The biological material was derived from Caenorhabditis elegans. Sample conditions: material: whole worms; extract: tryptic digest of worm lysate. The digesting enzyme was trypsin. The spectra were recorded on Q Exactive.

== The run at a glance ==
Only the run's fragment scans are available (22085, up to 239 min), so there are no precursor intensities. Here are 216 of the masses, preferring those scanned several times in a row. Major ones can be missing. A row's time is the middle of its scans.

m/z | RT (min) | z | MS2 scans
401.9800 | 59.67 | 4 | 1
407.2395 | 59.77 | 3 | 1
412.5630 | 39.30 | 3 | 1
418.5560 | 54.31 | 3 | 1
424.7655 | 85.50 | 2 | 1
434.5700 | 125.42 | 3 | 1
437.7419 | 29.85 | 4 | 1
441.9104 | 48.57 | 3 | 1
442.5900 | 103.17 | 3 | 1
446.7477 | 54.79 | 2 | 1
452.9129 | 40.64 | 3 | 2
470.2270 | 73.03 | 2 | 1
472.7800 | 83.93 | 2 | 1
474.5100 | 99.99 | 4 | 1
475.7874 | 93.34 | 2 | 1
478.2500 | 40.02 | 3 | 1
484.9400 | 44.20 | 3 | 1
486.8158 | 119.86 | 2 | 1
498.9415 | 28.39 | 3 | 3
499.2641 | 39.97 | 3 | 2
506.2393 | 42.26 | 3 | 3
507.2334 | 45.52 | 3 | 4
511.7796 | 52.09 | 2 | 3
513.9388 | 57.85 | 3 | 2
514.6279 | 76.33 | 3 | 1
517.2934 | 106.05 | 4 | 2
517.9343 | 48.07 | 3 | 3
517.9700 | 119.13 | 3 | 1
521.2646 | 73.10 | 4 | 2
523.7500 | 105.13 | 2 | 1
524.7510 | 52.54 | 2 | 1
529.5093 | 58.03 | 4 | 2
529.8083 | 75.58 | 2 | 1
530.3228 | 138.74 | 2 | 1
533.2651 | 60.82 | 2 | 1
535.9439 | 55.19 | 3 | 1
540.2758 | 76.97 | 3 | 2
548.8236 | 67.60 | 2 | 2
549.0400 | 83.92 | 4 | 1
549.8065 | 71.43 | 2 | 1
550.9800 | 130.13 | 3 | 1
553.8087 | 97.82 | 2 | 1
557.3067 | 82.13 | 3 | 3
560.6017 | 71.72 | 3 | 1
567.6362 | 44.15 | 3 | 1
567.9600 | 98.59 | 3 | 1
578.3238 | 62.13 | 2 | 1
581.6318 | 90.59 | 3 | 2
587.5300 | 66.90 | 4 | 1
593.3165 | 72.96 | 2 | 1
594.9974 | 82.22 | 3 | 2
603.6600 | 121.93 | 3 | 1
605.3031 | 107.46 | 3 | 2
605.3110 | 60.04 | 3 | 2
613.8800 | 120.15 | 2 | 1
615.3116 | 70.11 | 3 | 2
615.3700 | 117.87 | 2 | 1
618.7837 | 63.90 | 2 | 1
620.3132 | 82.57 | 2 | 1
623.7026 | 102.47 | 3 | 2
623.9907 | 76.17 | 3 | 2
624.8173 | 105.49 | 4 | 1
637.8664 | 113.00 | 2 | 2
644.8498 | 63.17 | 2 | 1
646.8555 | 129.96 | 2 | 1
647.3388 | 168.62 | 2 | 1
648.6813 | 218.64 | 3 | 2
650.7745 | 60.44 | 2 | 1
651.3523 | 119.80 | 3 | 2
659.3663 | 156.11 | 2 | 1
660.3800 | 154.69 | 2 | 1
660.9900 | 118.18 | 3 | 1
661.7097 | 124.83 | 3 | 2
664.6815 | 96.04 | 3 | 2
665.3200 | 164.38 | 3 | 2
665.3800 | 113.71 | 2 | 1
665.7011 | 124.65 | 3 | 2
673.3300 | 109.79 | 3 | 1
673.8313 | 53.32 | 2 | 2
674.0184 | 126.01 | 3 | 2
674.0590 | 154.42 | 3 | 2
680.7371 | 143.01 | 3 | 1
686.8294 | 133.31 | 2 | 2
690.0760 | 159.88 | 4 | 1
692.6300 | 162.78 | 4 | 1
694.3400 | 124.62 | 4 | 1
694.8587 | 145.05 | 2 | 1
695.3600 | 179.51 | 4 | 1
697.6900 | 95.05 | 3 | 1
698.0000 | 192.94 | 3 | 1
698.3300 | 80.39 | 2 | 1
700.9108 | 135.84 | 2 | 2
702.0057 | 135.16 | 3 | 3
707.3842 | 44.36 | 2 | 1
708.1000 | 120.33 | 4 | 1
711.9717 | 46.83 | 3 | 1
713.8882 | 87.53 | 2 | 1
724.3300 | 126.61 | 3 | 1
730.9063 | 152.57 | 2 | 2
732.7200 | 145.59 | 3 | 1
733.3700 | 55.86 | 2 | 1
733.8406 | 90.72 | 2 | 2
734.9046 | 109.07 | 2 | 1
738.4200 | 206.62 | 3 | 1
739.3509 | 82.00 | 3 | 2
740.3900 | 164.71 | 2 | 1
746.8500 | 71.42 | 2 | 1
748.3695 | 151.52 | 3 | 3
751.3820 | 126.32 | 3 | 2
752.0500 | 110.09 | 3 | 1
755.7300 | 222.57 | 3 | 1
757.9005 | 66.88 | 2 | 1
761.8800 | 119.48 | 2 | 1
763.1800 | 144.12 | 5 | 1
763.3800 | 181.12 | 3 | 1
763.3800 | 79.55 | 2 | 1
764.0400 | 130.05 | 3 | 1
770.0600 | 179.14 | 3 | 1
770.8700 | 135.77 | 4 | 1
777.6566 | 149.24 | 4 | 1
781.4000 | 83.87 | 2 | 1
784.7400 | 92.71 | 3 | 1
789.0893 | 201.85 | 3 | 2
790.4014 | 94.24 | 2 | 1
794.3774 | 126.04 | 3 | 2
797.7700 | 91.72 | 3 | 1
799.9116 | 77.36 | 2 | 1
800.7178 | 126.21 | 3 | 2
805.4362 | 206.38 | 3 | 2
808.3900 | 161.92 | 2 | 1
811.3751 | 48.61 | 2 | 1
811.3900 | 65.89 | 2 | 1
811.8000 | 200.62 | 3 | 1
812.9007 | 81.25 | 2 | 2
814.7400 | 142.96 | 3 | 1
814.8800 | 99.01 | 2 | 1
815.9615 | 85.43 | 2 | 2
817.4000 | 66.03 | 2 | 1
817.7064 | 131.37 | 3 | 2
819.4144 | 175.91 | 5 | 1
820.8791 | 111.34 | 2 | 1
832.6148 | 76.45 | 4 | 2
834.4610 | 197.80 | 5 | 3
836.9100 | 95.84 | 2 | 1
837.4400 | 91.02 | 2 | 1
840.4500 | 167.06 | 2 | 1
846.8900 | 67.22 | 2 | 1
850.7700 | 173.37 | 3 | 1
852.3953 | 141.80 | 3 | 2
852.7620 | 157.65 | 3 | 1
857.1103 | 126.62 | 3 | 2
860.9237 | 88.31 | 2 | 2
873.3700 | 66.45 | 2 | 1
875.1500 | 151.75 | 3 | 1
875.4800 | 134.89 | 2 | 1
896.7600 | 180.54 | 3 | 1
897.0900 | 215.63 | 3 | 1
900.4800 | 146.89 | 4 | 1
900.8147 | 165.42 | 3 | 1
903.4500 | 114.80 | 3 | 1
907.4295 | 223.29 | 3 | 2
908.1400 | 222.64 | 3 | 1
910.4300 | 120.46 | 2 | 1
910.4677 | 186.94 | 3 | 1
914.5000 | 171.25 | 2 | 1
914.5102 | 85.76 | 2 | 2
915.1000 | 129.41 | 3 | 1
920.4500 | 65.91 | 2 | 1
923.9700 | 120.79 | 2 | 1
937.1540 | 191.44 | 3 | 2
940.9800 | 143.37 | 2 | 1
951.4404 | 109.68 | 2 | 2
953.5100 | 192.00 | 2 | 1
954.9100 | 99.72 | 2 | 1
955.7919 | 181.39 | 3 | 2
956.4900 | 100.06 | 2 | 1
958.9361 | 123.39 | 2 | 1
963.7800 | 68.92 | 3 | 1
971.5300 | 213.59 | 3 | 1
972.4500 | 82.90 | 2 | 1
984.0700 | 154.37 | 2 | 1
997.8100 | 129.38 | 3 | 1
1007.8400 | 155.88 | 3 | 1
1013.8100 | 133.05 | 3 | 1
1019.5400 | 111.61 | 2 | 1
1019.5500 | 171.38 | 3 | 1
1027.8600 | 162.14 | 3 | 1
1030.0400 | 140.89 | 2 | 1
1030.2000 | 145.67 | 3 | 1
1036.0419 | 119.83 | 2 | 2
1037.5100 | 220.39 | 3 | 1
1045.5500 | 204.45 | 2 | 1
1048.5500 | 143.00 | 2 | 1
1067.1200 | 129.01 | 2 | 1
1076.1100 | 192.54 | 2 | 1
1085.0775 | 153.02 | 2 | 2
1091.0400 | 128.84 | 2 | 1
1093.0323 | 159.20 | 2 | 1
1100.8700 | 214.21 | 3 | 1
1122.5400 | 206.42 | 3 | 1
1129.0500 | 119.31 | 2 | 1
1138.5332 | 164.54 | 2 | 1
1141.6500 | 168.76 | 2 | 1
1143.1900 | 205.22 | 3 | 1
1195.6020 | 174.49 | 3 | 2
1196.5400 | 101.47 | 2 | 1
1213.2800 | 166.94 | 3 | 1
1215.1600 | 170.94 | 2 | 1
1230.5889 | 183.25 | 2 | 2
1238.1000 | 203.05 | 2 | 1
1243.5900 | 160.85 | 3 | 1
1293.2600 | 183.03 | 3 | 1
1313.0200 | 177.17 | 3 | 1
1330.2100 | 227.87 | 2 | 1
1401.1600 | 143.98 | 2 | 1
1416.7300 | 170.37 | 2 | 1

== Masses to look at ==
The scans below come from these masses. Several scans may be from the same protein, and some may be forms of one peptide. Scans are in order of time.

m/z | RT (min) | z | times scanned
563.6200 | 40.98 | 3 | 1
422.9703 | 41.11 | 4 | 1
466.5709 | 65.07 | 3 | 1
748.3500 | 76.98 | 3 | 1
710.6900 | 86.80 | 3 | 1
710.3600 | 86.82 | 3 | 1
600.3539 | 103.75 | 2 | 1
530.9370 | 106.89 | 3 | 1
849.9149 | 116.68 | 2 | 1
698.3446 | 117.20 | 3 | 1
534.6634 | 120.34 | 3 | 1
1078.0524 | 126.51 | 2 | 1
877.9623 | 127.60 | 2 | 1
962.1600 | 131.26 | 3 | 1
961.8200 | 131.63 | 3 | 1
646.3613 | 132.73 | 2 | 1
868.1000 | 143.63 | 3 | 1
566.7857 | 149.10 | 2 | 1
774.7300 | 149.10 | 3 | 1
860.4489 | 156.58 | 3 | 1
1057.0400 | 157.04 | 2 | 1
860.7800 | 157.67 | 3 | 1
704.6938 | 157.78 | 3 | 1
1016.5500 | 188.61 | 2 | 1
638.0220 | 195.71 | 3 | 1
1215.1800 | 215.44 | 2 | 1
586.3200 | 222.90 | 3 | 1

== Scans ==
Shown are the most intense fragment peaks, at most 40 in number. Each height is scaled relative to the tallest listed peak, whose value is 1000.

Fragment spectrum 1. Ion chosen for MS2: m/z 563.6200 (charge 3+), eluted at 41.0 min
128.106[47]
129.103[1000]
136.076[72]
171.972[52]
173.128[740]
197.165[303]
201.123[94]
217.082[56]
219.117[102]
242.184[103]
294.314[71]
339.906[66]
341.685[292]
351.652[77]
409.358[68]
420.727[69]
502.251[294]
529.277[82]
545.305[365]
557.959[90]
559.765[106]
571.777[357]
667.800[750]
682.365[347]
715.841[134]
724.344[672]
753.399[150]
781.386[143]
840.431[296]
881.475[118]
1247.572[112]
Candidates, best first: {"KILSEDYSAHQIER": "strong, 90%"}
Source protein: Vitellogenin-1 (vit-1, P55155)
Explained peaks: 136.076 immonium Y; 173.128 int LS-CO; 201.123 int LS; 217.082 int SE; 242.184 b_2; 341.685 y_5^2; 502.251 y_8^2; 545.305 y_4; 559.765 y_9^2; 667.800 y_11^2; 682.365 y_5; 715.841 y_12-NH3^2; 724.344 y_12^2; 753.399 y_6; 840.431 y_7; 1247.572 y_10

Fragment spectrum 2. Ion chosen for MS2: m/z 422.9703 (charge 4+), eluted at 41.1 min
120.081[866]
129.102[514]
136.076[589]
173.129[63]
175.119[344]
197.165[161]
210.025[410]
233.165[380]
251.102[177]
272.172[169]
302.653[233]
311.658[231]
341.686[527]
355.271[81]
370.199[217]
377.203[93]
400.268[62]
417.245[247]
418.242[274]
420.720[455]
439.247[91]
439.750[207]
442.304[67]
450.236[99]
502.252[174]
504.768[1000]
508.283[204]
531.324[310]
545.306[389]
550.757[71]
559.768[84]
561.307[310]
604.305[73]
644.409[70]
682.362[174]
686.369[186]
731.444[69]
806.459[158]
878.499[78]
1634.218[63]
Same neutral mass as scan 1, at another charge and at about the same time. Shared peaks include scan 1's y_4, y_5, y_5^2, y_8^2 and y_9^2.
Candidates, best first: {"KILSEDYSAHQIER": "very strong, 99%"}
Source protein: Vitellogenin-1 (vit-1, P55155)
Explained peaks: 136.076 immonium Y; 175.119 y_1; 341.686 y_5^2; 355.271 b_3; 377.203 y_6^2; 417.245 y_3; 420.720 y_7^2; 442.304 b_4; 502.252 y_8^2; 545.306 y_4; 550.757 y_9-H2O^2; 559.768 y_9^2; 682.362 y_5; 686.369 b_6

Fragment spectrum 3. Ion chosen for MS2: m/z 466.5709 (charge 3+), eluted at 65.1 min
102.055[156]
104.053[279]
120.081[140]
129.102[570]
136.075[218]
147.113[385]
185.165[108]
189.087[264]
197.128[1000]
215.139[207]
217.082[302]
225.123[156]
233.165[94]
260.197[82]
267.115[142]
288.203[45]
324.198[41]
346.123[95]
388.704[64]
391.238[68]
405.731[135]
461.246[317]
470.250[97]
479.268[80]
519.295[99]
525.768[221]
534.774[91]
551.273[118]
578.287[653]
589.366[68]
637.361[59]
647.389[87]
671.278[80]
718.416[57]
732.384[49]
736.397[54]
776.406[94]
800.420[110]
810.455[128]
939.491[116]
Candidates, best first: {"ELSEEYKQMLK": "very strong, 99%"}
Source protein: Vitellogenin-1 (vit-1, P55155)
Explained peaks: 102.055 a_1; 104.053 immonium M; 129.102 y_1-H2O; 136.075 immonium Y; 147.113 y_1; 189.087 int SE-CO; 215.139 a_2; 217.082 int SE; 225.123 b_2-H2O; 260.197 y_2; 324.198 y_5^2; 346.123 int SEE; 391.238 y_3; 405.731 y_6^2; 461.246 y_7-H2O^2; 470.250 y_7^2; 519.295 y_4; 525.768 y_8-H2O^2; 534.774 y_8^2; 578.287 y_9^2; 647.389 y_5; 810.455 y_6; 939.491 y_7

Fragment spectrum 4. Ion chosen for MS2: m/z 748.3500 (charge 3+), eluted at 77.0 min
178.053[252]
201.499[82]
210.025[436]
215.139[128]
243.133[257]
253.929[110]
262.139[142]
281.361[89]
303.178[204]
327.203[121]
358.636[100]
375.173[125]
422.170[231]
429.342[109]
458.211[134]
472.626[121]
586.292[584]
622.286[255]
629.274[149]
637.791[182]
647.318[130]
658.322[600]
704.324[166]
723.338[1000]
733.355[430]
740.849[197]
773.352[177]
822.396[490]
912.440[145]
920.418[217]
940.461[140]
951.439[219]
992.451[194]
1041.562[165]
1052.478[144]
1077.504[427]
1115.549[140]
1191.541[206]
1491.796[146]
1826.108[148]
Candidates, best first: {"LEAPRDYTMNTEVTTVC(cam)DK": "very strong, 99%"}
Source protein: Vitellogenin-1 (vit-1, P55155)
Explained peaks: 215.139 a_2; 243.133 b_2; 262.139 y_2; 422.170 y_3; 622.286 y_5; 637.791 b_11-H2O^2; 723.338 y_6; 822.396 y_7; 951.439 y_8; 992.451 y_17-NH3^2; 1052.478 y_9; 1077.504 b_9; 1191.541 b_10

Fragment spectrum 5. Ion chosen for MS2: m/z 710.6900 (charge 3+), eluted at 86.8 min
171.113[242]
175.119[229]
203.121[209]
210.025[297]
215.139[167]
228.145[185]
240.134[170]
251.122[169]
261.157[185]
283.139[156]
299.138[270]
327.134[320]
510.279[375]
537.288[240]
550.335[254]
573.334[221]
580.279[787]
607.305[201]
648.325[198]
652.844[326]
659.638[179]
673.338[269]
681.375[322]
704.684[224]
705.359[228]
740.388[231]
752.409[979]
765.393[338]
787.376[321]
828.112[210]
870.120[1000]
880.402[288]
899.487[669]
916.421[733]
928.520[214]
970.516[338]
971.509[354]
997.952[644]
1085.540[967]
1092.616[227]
Candidates, best first: {"ARPANYNEKDAFAMVYLR isolated at M+1": "very strong, 99%"}
Source protein: Vitellogenin-1 (vit-1, P55155)
Explained peaks: 175.119 y_1; 228.145 b_2; 283.139 int PAN; 510.279 b_5; 550.335 y_4; 580.279 b_10^2; 673.338 b_6; 681.375 y_5; 704.684 p-NH3^3; 752.409 y_6; 787.376 b_7; 899.487 y_7; 916.421 b_8; 970.516 y_8; 1085.540 y_9

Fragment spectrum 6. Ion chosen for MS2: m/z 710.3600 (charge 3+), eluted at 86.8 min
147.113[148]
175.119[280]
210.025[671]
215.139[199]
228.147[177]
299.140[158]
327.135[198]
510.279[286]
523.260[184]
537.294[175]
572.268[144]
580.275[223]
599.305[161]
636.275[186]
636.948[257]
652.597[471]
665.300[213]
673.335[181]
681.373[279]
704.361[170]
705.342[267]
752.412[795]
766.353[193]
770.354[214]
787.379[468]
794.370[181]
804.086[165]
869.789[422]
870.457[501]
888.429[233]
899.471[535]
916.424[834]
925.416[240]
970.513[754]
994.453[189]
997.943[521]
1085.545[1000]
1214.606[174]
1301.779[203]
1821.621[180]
Candidates, best first: {"ARPANYNEKDAFAMVYLR": "very strong, 99%"}
Source protein: Vitellogenin-1 (vit-1, P55155)
Explained peaks: 175.119 y_1; 228.147 b_2; 510.279 b_5; 580.275 b_10^2; 673.335 b_6; 681.373 y_5; 704.361 p-H2O^3; 752.412 y_6; 770.354 b_7-NH3; 787.379 b_7; 888.429 a_8; 899.471 y_7; 916.424 b_8; 970.513 y_8; 1085.545 y_9

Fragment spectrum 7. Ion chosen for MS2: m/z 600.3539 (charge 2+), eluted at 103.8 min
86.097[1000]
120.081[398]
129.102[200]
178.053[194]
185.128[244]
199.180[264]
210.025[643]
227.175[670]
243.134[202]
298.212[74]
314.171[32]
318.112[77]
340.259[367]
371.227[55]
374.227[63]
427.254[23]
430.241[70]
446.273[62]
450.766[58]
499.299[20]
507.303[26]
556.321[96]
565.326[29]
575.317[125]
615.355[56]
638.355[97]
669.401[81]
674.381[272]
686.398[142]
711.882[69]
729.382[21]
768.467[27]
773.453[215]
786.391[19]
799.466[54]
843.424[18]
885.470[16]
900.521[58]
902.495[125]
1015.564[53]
Candidates, best first: {"LALEVVETAVR": "very strong, 99%"}
Source protein: Tetratricopeptide repeat-containing protein trd-1 (trd-1, P41842)
Explained peaks: 86.097 immonium L/I; 185.128 b_2; 298.212 b_3; 314.171 int ALE; 427.254 b_4; 446.273 y_4; 575.317 y_5; 674.381 y_6; 773.453 y_7; 885.470 y_8-NH3; 902.495 y_8; 1015.564 y_9
Probably co-isolated: MDAIVIGPGLGR/2 at m/z 599.83, with 318.112 b_3; 499.299 y_5; 556.321 y_6; 669.401 y_7

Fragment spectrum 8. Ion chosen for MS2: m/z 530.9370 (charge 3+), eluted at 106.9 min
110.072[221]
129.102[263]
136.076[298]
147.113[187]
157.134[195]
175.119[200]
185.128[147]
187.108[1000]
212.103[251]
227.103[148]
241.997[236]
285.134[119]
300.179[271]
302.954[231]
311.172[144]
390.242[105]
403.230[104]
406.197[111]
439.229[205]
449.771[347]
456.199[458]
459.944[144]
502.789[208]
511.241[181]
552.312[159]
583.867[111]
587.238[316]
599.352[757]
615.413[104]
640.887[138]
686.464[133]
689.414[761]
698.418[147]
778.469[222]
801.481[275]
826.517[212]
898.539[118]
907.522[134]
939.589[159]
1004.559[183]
Candidates, best first: {"HFNGMPEYELLIK": "very strong, 99%"}
Source protein: Vitellogenin-1 (vit-1, P55155)
Explained peaks: 110.072 immonium H; 129.102 y_1-H2O; 136.076 immonium Y; 147.113 y_1; 285.134 b_2; 406.197 int YEL; 456.199 b_4; 502.789 y_8^2; 587.238 b_5; 615.413 y_5; 778.469 y_6; 907.522 y_7; 1004.559 y_8
Probably co-isolated: DVPNVQIKVPVIDR/3 at m/z 531.31, with 175.119 y_1; 403.230 y_3; 599.352 y_5; 698.418 y_6; 826.517 y_7

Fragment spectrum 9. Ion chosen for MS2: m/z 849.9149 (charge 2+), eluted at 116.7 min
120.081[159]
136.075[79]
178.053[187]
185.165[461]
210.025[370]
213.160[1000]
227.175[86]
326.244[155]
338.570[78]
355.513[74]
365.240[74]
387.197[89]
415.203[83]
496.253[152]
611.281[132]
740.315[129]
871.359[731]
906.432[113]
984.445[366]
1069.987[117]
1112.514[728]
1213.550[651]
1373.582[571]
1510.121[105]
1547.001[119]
Candidates, best first: {"VLLC(cam)TGAIMEDYASR": "very strong, 99%"}
Source protein: Protein-lysine N-methyltransferase M142.8 (M142.8, Q5WRN3)
Explained peaks: 136.075 immonium Y; 185.165 a_2; 213.160 b_2; 227.175 int LL; 326.244 b_3; 496.253 y_4; 611.281 y_5; 740.315 y_6; 871.359 y_7; 984.445 y_8; 1112.514 y_10; 1213.550 y_11; 1373.582 y_12

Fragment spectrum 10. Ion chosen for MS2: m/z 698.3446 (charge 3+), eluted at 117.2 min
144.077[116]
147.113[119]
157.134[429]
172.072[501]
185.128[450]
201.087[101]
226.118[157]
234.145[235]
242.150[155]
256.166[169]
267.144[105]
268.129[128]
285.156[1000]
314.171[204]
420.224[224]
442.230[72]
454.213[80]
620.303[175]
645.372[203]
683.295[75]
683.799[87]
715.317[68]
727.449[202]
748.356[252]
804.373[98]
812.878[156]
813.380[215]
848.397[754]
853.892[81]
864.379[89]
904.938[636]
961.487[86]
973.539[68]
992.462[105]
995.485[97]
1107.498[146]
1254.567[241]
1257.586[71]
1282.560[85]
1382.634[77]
Candidates, best first: {"NGLIAELQFDKEDAEWSK": "very strong, 99%"}
Source protein: Vitellogenin-1 (vit-1, P55155)
Explained peaks: 144.077 a_2; 147.113 y_1; 157.134 int IA-CO; 172.072 b_2; 185.128 int IA; 201.087 int AE; 234.145 y_2; 242.150 int LQ; 267.144 b_3-H2O; 268.129 b_3-NH3; 285.156 b_3; 314.171 int IAE; 420.224 y_3; 442.230 int AELQ; 620.303 y_5; 683.295 y_11-NH3^2; 683.799 y_11-NH3^2 iso1; 748.356 y_12^2; 812.878 y_13^2; 813.380 y_13^2 iso1; 848.397 y_14^2; 864.379 y_7; 904.938 y_15^2; 961.487 y_16^2; 992.462 y_8; 1107.498 y_9; 1254.567 y_10; 1382.634 y_11

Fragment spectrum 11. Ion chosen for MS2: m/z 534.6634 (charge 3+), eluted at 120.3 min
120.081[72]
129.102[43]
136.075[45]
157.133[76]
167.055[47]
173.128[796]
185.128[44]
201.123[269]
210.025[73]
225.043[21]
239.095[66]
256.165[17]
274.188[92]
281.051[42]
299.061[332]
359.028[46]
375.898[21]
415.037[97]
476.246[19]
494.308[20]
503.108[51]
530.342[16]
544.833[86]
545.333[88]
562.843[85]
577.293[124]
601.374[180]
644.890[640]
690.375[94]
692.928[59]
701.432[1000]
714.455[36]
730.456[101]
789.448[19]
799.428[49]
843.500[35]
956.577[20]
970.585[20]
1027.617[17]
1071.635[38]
Candidates, best first: {"SIISLTTRPVVFLR": "strong, 90%"}
Source protein: Vitellogenin-1 (vit-1, P55155)
Explained peaks: 120.081 immonium F; 173.128 a_2; 201.123 b_2; 494.308 y_8^2; 544.833 y_9^2; 545.333 y_9^2 iso1; 601.374 y_10^2; 644.890 y_11^2; 701.432 y_12^2; 730.456 y_6; 970.585 y_8-NH3; 1071.635 y_9-NH3

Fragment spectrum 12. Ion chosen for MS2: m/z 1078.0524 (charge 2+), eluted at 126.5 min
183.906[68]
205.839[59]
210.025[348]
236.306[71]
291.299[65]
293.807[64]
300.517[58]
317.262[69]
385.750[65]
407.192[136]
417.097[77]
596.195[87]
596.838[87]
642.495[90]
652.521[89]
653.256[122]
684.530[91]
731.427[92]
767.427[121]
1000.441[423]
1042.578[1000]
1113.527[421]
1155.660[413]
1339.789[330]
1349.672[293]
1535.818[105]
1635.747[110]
Candidates, best first: {"YKDMDYAILPVDTQLIEK": "strong, 90%"}
Source protein: Vitellogenin-1 (vit-1, P55155)
Explained peaks: 407.192 b_3; 653.256 b_5; 731.427 y_6; 1000.441 b_8; 1042.578 y_9; 1113.527 b_9; 1155.660 y_10; 1339.789 y_12

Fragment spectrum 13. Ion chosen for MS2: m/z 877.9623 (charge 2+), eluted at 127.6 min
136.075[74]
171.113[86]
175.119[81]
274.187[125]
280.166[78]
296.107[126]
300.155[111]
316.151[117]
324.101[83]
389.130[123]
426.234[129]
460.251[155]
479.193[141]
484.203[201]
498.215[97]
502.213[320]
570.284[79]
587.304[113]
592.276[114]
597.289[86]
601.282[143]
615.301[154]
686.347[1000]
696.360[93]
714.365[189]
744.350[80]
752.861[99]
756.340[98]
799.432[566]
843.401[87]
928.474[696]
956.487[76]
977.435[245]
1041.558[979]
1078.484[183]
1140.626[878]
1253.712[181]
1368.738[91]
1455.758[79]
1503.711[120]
Candidates, best first: {"LGESDIVIELPEGEVR": "very strong, 99%"}
Source protein: Vitellogenin-1 (vit-1, P55155)
Explained peaks: 171.113 b_2; 175.119 y_1; 274.187 y_2; 300.155 b_3; 316.151 int SDI; 389.130 int GESD; 460.251 y_4; 484.203 b_5-H2O; 502.213 b_5; 587.304 a_6; 597.289 b_6-H2O; 615.301 b_6; 686.347 y_6; 696.360 b_7-H2O; 714.365 b_7; 799.432 y_7; 928.474 y_8; 956.487 b_9; 1041.558 y_9; 1140.626 y_10; 1253.712 y_11; 1368.738 y_12; 1455.758 y_13

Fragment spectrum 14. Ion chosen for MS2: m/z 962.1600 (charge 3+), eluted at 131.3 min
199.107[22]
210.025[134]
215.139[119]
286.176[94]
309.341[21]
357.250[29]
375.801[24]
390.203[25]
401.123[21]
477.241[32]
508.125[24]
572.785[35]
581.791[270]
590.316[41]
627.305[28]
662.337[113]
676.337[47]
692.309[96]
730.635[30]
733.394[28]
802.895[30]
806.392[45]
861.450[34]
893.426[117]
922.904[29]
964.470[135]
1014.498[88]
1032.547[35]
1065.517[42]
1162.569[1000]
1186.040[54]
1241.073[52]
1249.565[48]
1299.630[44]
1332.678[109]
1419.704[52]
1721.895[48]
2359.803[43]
Candidates, best first: {"IDYHYKFDGLVLSGLPTASSELSQSR isolated at M+1": "very strong, 99%"}
Source protein: Vitellogenin-1 (vit-1, P55155)
Explained peaks: 199.107 int PT; 390.203 y_3; 477.241 y_4; 572.785 y_11-H2O^2; 581.791 y_11^2; 590.316 y_5; 676.337 b_11^2; 692.309 b_5; 806.392 y_7; 861.450 b_15^2; 893.426 y_8; 964.470 y_9; 1032.547 y_20^2; 1065.517 y_10; 1162.569 y_11; 1332.678 y_13; 1419.704 y_14; 1721.895 b_15

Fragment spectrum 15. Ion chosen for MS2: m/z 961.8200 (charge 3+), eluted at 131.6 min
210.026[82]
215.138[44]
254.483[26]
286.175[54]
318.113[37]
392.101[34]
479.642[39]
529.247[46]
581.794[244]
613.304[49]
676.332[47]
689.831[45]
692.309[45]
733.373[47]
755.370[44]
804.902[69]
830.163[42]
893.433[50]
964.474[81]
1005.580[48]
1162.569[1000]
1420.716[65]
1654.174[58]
Candidates, best first: {"IDYHYKFDGLVLSGLPTASSELSQSR": "strong, 90%"}
Source protein: Vitellogenin-1 (vit-1, P55155)
Explained peaks: 529.247 b_4; 581.794 y_11^2; 676.332 b_11^2; 692.309 b_5; 804.902 b_14^2; 893.433 y_8; 964.474 y_9; 1162.569 y_11

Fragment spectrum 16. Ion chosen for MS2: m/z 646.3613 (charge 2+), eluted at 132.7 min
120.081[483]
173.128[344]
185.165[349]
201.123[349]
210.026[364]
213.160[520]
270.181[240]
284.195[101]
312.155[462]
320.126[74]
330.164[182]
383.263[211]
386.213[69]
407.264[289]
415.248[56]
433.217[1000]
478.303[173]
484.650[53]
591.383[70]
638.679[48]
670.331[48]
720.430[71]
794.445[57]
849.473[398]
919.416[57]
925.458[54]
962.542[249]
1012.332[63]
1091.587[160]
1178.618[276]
Candidates, best first: {"ISEIEELAFLK": "very strong, 99%"}
Source protein: COP9 signalosome complex subunit 3 (csn-3, Q9N425)
Explained peaks: 120.081 immonium F; 173.128 a_2; 201.123 b_2; 312.155 b_3-H2O; 330.164 b_3; 407.264 y_3; 478.303 y_4; 591.383 y_5; 720.430 y_6; 849.473 y_7; 962.542 y_8; 1091.587 y_9; 1178.618 y_10

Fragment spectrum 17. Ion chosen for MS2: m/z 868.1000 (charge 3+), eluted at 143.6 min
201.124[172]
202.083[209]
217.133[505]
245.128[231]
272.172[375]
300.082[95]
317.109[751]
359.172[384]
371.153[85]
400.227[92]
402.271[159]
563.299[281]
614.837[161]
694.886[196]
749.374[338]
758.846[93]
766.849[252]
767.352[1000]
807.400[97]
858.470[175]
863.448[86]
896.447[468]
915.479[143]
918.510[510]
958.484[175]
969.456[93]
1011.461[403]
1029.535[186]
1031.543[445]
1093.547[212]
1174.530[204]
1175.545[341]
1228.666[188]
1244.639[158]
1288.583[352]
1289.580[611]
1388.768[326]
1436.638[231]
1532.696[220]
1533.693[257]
Candidates, best first: {"SNDVEAFLLHC(cam)SPNVGSAAMVAAIK isolated at M+1": "strong, 90%"}
Source protein: COP9 signalosome complex subunit 3 (csn-3, Q9N425)
Explained peaks: 202.083 b_2; 300.082 b_3-NH3; 317.109 b_3; 402.271 y_4; 614.837 y_13^2; 863.448 y_17^2; 918.510 y_10; 1093.547 y_21^2; 1228.666 y_13

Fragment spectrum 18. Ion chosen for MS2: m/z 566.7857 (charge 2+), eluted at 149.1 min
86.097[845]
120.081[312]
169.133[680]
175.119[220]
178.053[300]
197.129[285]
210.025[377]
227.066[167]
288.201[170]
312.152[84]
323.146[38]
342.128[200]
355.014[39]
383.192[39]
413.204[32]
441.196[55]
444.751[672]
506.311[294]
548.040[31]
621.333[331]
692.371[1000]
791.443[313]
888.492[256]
Candidates, best first: {"(ac)-SDPVADFLAR": "very strong, 99%"}
Source protein: Clathrin light chain (clic-1, P90961)
Explained peaks: 86.097 immonium L/I; 120.081 immonium F; 169.133 int PV-CO; 175.119 y_1; 197.129 int PV; 227.066 b_2-H2O; 312.152 int DPV; 342.128 b_3; 383.192 int DPVA; 413.204 a_4; 441.196 b_4; 444.751 y_8^2; 506.311 y_4; 621.333 y_5; 692.371 y_6; 791.443 y_7; 888.492 y_8

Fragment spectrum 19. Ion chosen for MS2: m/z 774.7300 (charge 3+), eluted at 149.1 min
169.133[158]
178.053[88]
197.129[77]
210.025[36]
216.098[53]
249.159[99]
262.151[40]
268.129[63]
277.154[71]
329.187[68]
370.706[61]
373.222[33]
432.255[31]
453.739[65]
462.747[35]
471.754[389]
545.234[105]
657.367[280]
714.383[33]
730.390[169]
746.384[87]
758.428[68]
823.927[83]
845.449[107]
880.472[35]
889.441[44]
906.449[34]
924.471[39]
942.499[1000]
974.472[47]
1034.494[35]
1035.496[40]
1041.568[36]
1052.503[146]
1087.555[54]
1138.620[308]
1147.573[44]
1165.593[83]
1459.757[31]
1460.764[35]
Candidates, best first: {"NTLLSGATDEQLVEHFSFVSK": "very weak, 35%", "EATNFLWPFKLNNPTGGWTK isolated at M+1": "very weak, 25%", "anything else": "weak, 40%"}
The fragments do not clearly separate these candidates.
Source protein: Serine or cysteine protease inhibitor (srp-3, G5ECY2), if the peptide is right
Explained peaks, taking the likeliest candidate: 216.098 b_2; 329.187 b_3; 657.367 b_7; 714.383 y_6

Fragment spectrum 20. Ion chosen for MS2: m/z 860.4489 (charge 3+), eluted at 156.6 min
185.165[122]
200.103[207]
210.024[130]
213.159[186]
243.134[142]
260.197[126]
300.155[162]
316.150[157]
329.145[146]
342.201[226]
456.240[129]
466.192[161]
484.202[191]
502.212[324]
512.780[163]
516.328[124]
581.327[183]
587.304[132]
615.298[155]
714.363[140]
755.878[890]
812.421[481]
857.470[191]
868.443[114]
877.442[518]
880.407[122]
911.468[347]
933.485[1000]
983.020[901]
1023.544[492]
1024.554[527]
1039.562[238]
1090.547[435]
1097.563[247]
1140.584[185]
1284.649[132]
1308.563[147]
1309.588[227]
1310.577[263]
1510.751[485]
Relative to scan 13, the neutral mass is about 824.41 Da heavier. Recurring here: scan 13's b_3, b_5, b_6 and b_7. Shifted by that mass: scan 13's y_4 to 1284.649 (y_11 here), y_6 to 1510.751 (y_13 here).
Candidates, best first: {"LGESDIVIELPEGEVRFDGYTIK": "strong, 90%"}
Source protein: Vitellogenin-1 (vit-1, P55155)
Explained peaks: 185.165 int IV-CO; 213.159 int IV; 243.134 int IE; 260.197 y_2; 300.155 b_3; 316.150 int SDI; 342.201 int VIE; 484.202 b_5-H2O; 502.212 b_5; 581.327 y_5; 587.304 a_6; 615.298 b_6; 714.363 b_7; 755.878 y_13^2; 812.421 y_14^2; 933.485 y_16^2; 983.020 y_17^2; 1039.562 y_18^2; 1140.584 y_20^2; 1284.649 y_11; 1510.751 y_13

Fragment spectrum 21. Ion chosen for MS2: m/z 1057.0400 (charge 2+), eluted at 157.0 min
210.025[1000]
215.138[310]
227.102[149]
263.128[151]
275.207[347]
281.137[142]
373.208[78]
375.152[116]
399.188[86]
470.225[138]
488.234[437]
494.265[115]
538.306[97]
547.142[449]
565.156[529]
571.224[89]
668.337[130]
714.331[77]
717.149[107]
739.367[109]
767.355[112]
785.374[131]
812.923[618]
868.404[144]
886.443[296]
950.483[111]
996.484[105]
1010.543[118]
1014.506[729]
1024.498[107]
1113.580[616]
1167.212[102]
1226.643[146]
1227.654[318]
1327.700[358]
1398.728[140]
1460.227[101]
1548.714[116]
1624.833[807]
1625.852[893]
Candidates, best first: {"LTGTDPEATIVGAFAMFDKK isolated at M+1": "very strong, 99%"}
Source protein: Myosin regulatory light chain 2 (mlc-2, P19626)
Explained peaks: 215.138 b_2; 227.102 int PE; 275.207 y_2; 373.208 b_4; 375.152 int TGTD; 399.188 int PEAT; 470.225 b_5-H2O; 488.234 b_5; 668.337 y_5; 714.331 b_7; 739.367 y_6; 767.355 b_8-H2O; 785.374 b_8; 812.923 y_15^2; 868.404 b_9-H2O; 886.443 y_7; 996.484 y_9-H2O; 1014.506 y_9; 1113.580 y_10; 1226.643 b_13; 1227.654 b_13 iso1; 1327.700 y_12; 1398.728 y_13; 1624.833 y_15

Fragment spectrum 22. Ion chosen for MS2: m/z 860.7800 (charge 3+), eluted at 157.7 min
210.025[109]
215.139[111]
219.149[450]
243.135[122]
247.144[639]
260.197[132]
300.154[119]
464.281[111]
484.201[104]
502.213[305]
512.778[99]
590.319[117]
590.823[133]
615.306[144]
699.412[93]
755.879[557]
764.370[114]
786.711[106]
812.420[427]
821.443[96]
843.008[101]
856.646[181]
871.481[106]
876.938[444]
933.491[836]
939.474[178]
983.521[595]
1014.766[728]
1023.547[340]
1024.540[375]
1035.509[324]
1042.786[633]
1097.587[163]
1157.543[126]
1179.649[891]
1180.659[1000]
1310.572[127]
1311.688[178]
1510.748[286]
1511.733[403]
Candidates, best first: {"LGESDIVIELPEGEVRFDGYTIK isolated at M+1": "strong, 90%"}
Source protein: Vitellogenin-1 (vit-1, P55155)
Explained peaks: 260.197 y_2; 300.154 b_3; 484.201 b_5-H2O; 502.213 b_5; 755.879 y_13^2; 812.420 y_14^2; 876.938 y_15^2; 933.491 y_16^2; 1510.748 y_13

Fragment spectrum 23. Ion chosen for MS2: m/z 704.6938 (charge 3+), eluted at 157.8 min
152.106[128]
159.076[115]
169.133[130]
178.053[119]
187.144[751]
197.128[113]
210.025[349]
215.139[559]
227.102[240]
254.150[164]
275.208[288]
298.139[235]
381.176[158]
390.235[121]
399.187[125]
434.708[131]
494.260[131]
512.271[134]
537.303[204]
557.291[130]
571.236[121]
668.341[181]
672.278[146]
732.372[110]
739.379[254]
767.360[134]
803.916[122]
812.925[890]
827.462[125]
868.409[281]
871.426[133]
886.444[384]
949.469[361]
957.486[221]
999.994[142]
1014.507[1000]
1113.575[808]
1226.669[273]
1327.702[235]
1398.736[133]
Candidates, best first: {"LTGTDPEATIVGAFAMFDKK": "very strong, 99%"}
Source protein: Myosin regulatory light chain 2 (mlc-2, P19626)
Explained peaks: 159.076 int TG; 187.144 a_2; 197.128 b_2-H2O; 215.139 b_2; 227.102 int PE; 254.150 b_3-H2O; 275.208 y_2; 298.139 int PEA; 390.235 y_3; 399.187 int PEAT; 512.271 int PEATI; 537.303 y_4; 557.291 y_10^2; 668.341 y_5; 739.379 y_6; 767.360 b_8-H2O; 803.916 y_15-H2O^2; 812.925 y_15^2; 868.409 b_9-H2O; 886.444 y_7; 949.469 y_18^2; 957.486 y_8; 999.994 y_19^2; 1014.507 y_9; 1113.575 y_10; 1226.669 y_11; 1327.702 y_12; 1398.736 y_13

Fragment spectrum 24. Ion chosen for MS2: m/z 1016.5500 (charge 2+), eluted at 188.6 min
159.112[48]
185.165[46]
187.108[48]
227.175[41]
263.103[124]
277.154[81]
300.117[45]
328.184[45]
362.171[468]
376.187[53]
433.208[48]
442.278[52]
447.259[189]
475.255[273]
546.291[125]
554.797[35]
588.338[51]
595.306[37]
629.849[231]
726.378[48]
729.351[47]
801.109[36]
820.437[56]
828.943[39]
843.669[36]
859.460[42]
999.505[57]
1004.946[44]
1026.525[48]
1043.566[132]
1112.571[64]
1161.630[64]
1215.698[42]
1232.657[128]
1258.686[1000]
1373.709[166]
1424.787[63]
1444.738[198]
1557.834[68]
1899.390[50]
Candidates, best first: {"FDVIIADPPFLAAEC(cam)LIK": "strong, 90%"}
Source protein: Protein-lysine N-methyltransferase M142.8 (M142.8, Q5WRN3)
Explained peaks: 227.175 int II; 263.103 b_2; 328.184 int DVI; 362.171 b_3; 447.259 a_4; 475.255 b_4; 588.338 b_5; 629.849 y_11^2; 1161.630 y_10; 1258.686 y_11; 1373.709 y_12; 1444.738 y_13; 1557.834 y_14

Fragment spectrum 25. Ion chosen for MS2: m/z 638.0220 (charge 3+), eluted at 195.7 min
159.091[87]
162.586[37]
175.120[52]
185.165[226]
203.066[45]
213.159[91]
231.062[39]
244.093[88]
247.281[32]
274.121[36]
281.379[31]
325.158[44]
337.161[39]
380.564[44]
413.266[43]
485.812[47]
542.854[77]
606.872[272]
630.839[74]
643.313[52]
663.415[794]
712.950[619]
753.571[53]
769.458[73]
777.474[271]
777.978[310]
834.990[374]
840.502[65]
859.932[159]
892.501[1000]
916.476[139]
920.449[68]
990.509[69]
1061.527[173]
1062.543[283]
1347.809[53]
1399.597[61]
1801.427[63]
Candidates, best first: {"GADDEVLELIAQTLLRR": "very strong, 99%"}
Source protein: Tetratricopeptide repeat-containing protein trd-1 (trd-1, P41842)
Explained peaks: 175.120 y_1; 185.165 int VL-CO; 203.066 int DD-CO; 213.159 int VL; 231.062 int DD; 244.093 b_3; 485.812 y_8^2; 606.872 y_10^2; 663.415 y_11^2; 712.950 y_12^2; 769.458 y_6-NH3; 777.474 y_13^2; 777.978 y_13^2 iso1; 834.990 y_14^2; 840.502 y_7-NH3; 892.501 y_15^2

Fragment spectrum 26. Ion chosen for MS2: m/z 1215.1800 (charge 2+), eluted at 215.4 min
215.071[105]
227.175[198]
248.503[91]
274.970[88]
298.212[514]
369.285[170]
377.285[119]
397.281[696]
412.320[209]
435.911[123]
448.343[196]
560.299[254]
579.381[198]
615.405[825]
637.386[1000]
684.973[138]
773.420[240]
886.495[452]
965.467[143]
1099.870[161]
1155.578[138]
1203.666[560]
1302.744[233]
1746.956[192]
Candidates, best first: no reliable match

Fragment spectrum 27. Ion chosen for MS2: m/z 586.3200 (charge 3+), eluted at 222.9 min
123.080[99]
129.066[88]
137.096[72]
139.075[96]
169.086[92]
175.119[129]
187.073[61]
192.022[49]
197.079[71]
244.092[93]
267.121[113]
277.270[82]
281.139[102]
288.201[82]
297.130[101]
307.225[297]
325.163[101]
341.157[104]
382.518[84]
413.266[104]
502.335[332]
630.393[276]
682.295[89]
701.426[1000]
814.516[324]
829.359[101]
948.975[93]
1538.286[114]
Candidates, best first: {"GADDEVLELIAQTLLR isolated at M+1": "very strong, 99%"}
Source protein: Tetratricopeptide repeat-containing protein trd-1 (trd-1, P41842)
Explained peaks: 129.066 b_2; 175.119 y_1; 187.073 int AD; 244.092 b_3; 288.201 y_2; 502.335 y_4; 630.393 y_5; 682.295 b_7-H2O; 701.426 y_6; 814.516 y_7; 829.359 b_8

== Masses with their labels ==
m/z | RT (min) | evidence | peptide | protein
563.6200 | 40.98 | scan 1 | KILSEDYSAHQIER | vit-1
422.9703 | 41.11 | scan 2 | KILSEDYSAHQIER | vit-1
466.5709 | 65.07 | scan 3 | ELSEEYKQMLK | vit-1
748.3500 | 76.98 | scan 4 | LEAPRDYTMNTEVTTVC(cam)DK | vit-1
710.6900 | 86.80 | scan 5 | ARPANYNEKDAFAMVYLR isolated at M+1 | vit-1
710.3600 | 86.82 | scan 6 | ARPANYNEKDAFAMVYLR | vit-1
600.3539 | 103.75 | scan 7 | LALEVVETAVR | trd-1
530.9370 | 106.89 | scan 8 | HFNGMPEYELLIK | vit-1
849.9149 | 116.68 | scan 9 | VLLC(cam)TGAIMEDYASR | M142.8
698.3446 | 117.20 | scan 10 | NGLIAELQFDKEDAEWSK | vit-1
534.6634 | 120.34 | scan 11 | SIISLTTRPVVFLR | vit-1
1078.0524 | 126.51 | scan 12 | YKDMDYAILPVDTQLIEK | vit-1
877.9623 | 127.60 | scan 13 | LGESDIVIELPEGEVR | vit-1
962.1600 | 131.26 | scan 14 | IDYHYKFDGLVLSGLPTASSELSQSR isolated at M+1 | vit-1
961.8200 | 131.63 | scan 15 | IDYHYKFDGLVLSGLPTASSELSQSR | vit-1
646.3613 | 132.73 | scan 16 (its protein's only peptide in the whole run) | ISEIEELAFLK | csn-3 (rests on one peptide)
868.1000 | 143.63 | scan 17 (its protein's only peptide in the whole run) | SNDVEAFLLHC(cam)SPNVGSAAMVAAIK isolated at M+1 | csn-3 (rests on one peptide)
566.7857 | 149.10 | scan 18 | (ac)-SDPVADFLAR | clic-1
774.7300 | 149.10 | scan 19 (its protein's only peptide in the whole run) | NTLLSGATDEQLVEHFSFVSK (only a guess) | srp-3, if the peptide is right (rests on one peptide)
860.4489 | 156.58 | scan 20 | LGESDIVIELPEGEVRFDGYTIK | vit-1
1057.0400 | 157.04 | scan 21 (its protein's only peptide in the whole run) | LTGTDPEATIVGAFAMFDKK isolated at M+1 | mlc-2 (rests on one peptide)
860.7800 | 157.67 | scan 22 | LGESDIVIELPEGEVRFDGYTIK isolated at M+1 | vit-1
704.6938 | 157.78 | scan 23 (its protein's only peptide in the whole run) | LTGTDPEATIVGAFAMFDKK | mlc-2 (rests on one peptide)
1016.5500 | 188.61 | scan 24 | FDVIIADPPFLAAEC(cam)LIK | M142.8
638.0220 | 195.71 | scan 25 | GADDEVLELIAQTLLRR | trd-1
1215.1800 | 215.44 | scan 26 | unlabelled | -
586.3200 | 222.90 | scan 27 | GADDEVLELIAQTLLR isolated at M+1 | trd-1

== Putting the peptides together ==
- Scans 1, 2, 3, 4, 5, 6, 8, 10, 11, 12, 13, 14, 15, 20 and 22: 11 peptides of Vitellogenin-1 (vit-1, P55155). These scans cover residues 28-53, 98-108, 117-134, 760-795, 936-949, 1086-1104, 1193-1205 and 1390-1426 of its 1616 residues.
- Scans 7, 25 and 27: 3 peptides of Tetratricopeptide repeat-containing protein trd-1 (trd-1, P41842). These scans cover residues 586-602 and 693-703 of its 771 residues.
- Scans 9 and 24: 2 peptides of Protein-lysine N-methyltransferase M142.8 (M142.8, Q5WRN3). These scans cover residues 139-156 and 171-185 of its 218 residues.
- Scans 16 and 17: 2 peptides of COP9 signalosome complex subunit 3 (csn-3, Q9N425). These scans cover residues 68-92 and 399-409 of its 501 residues.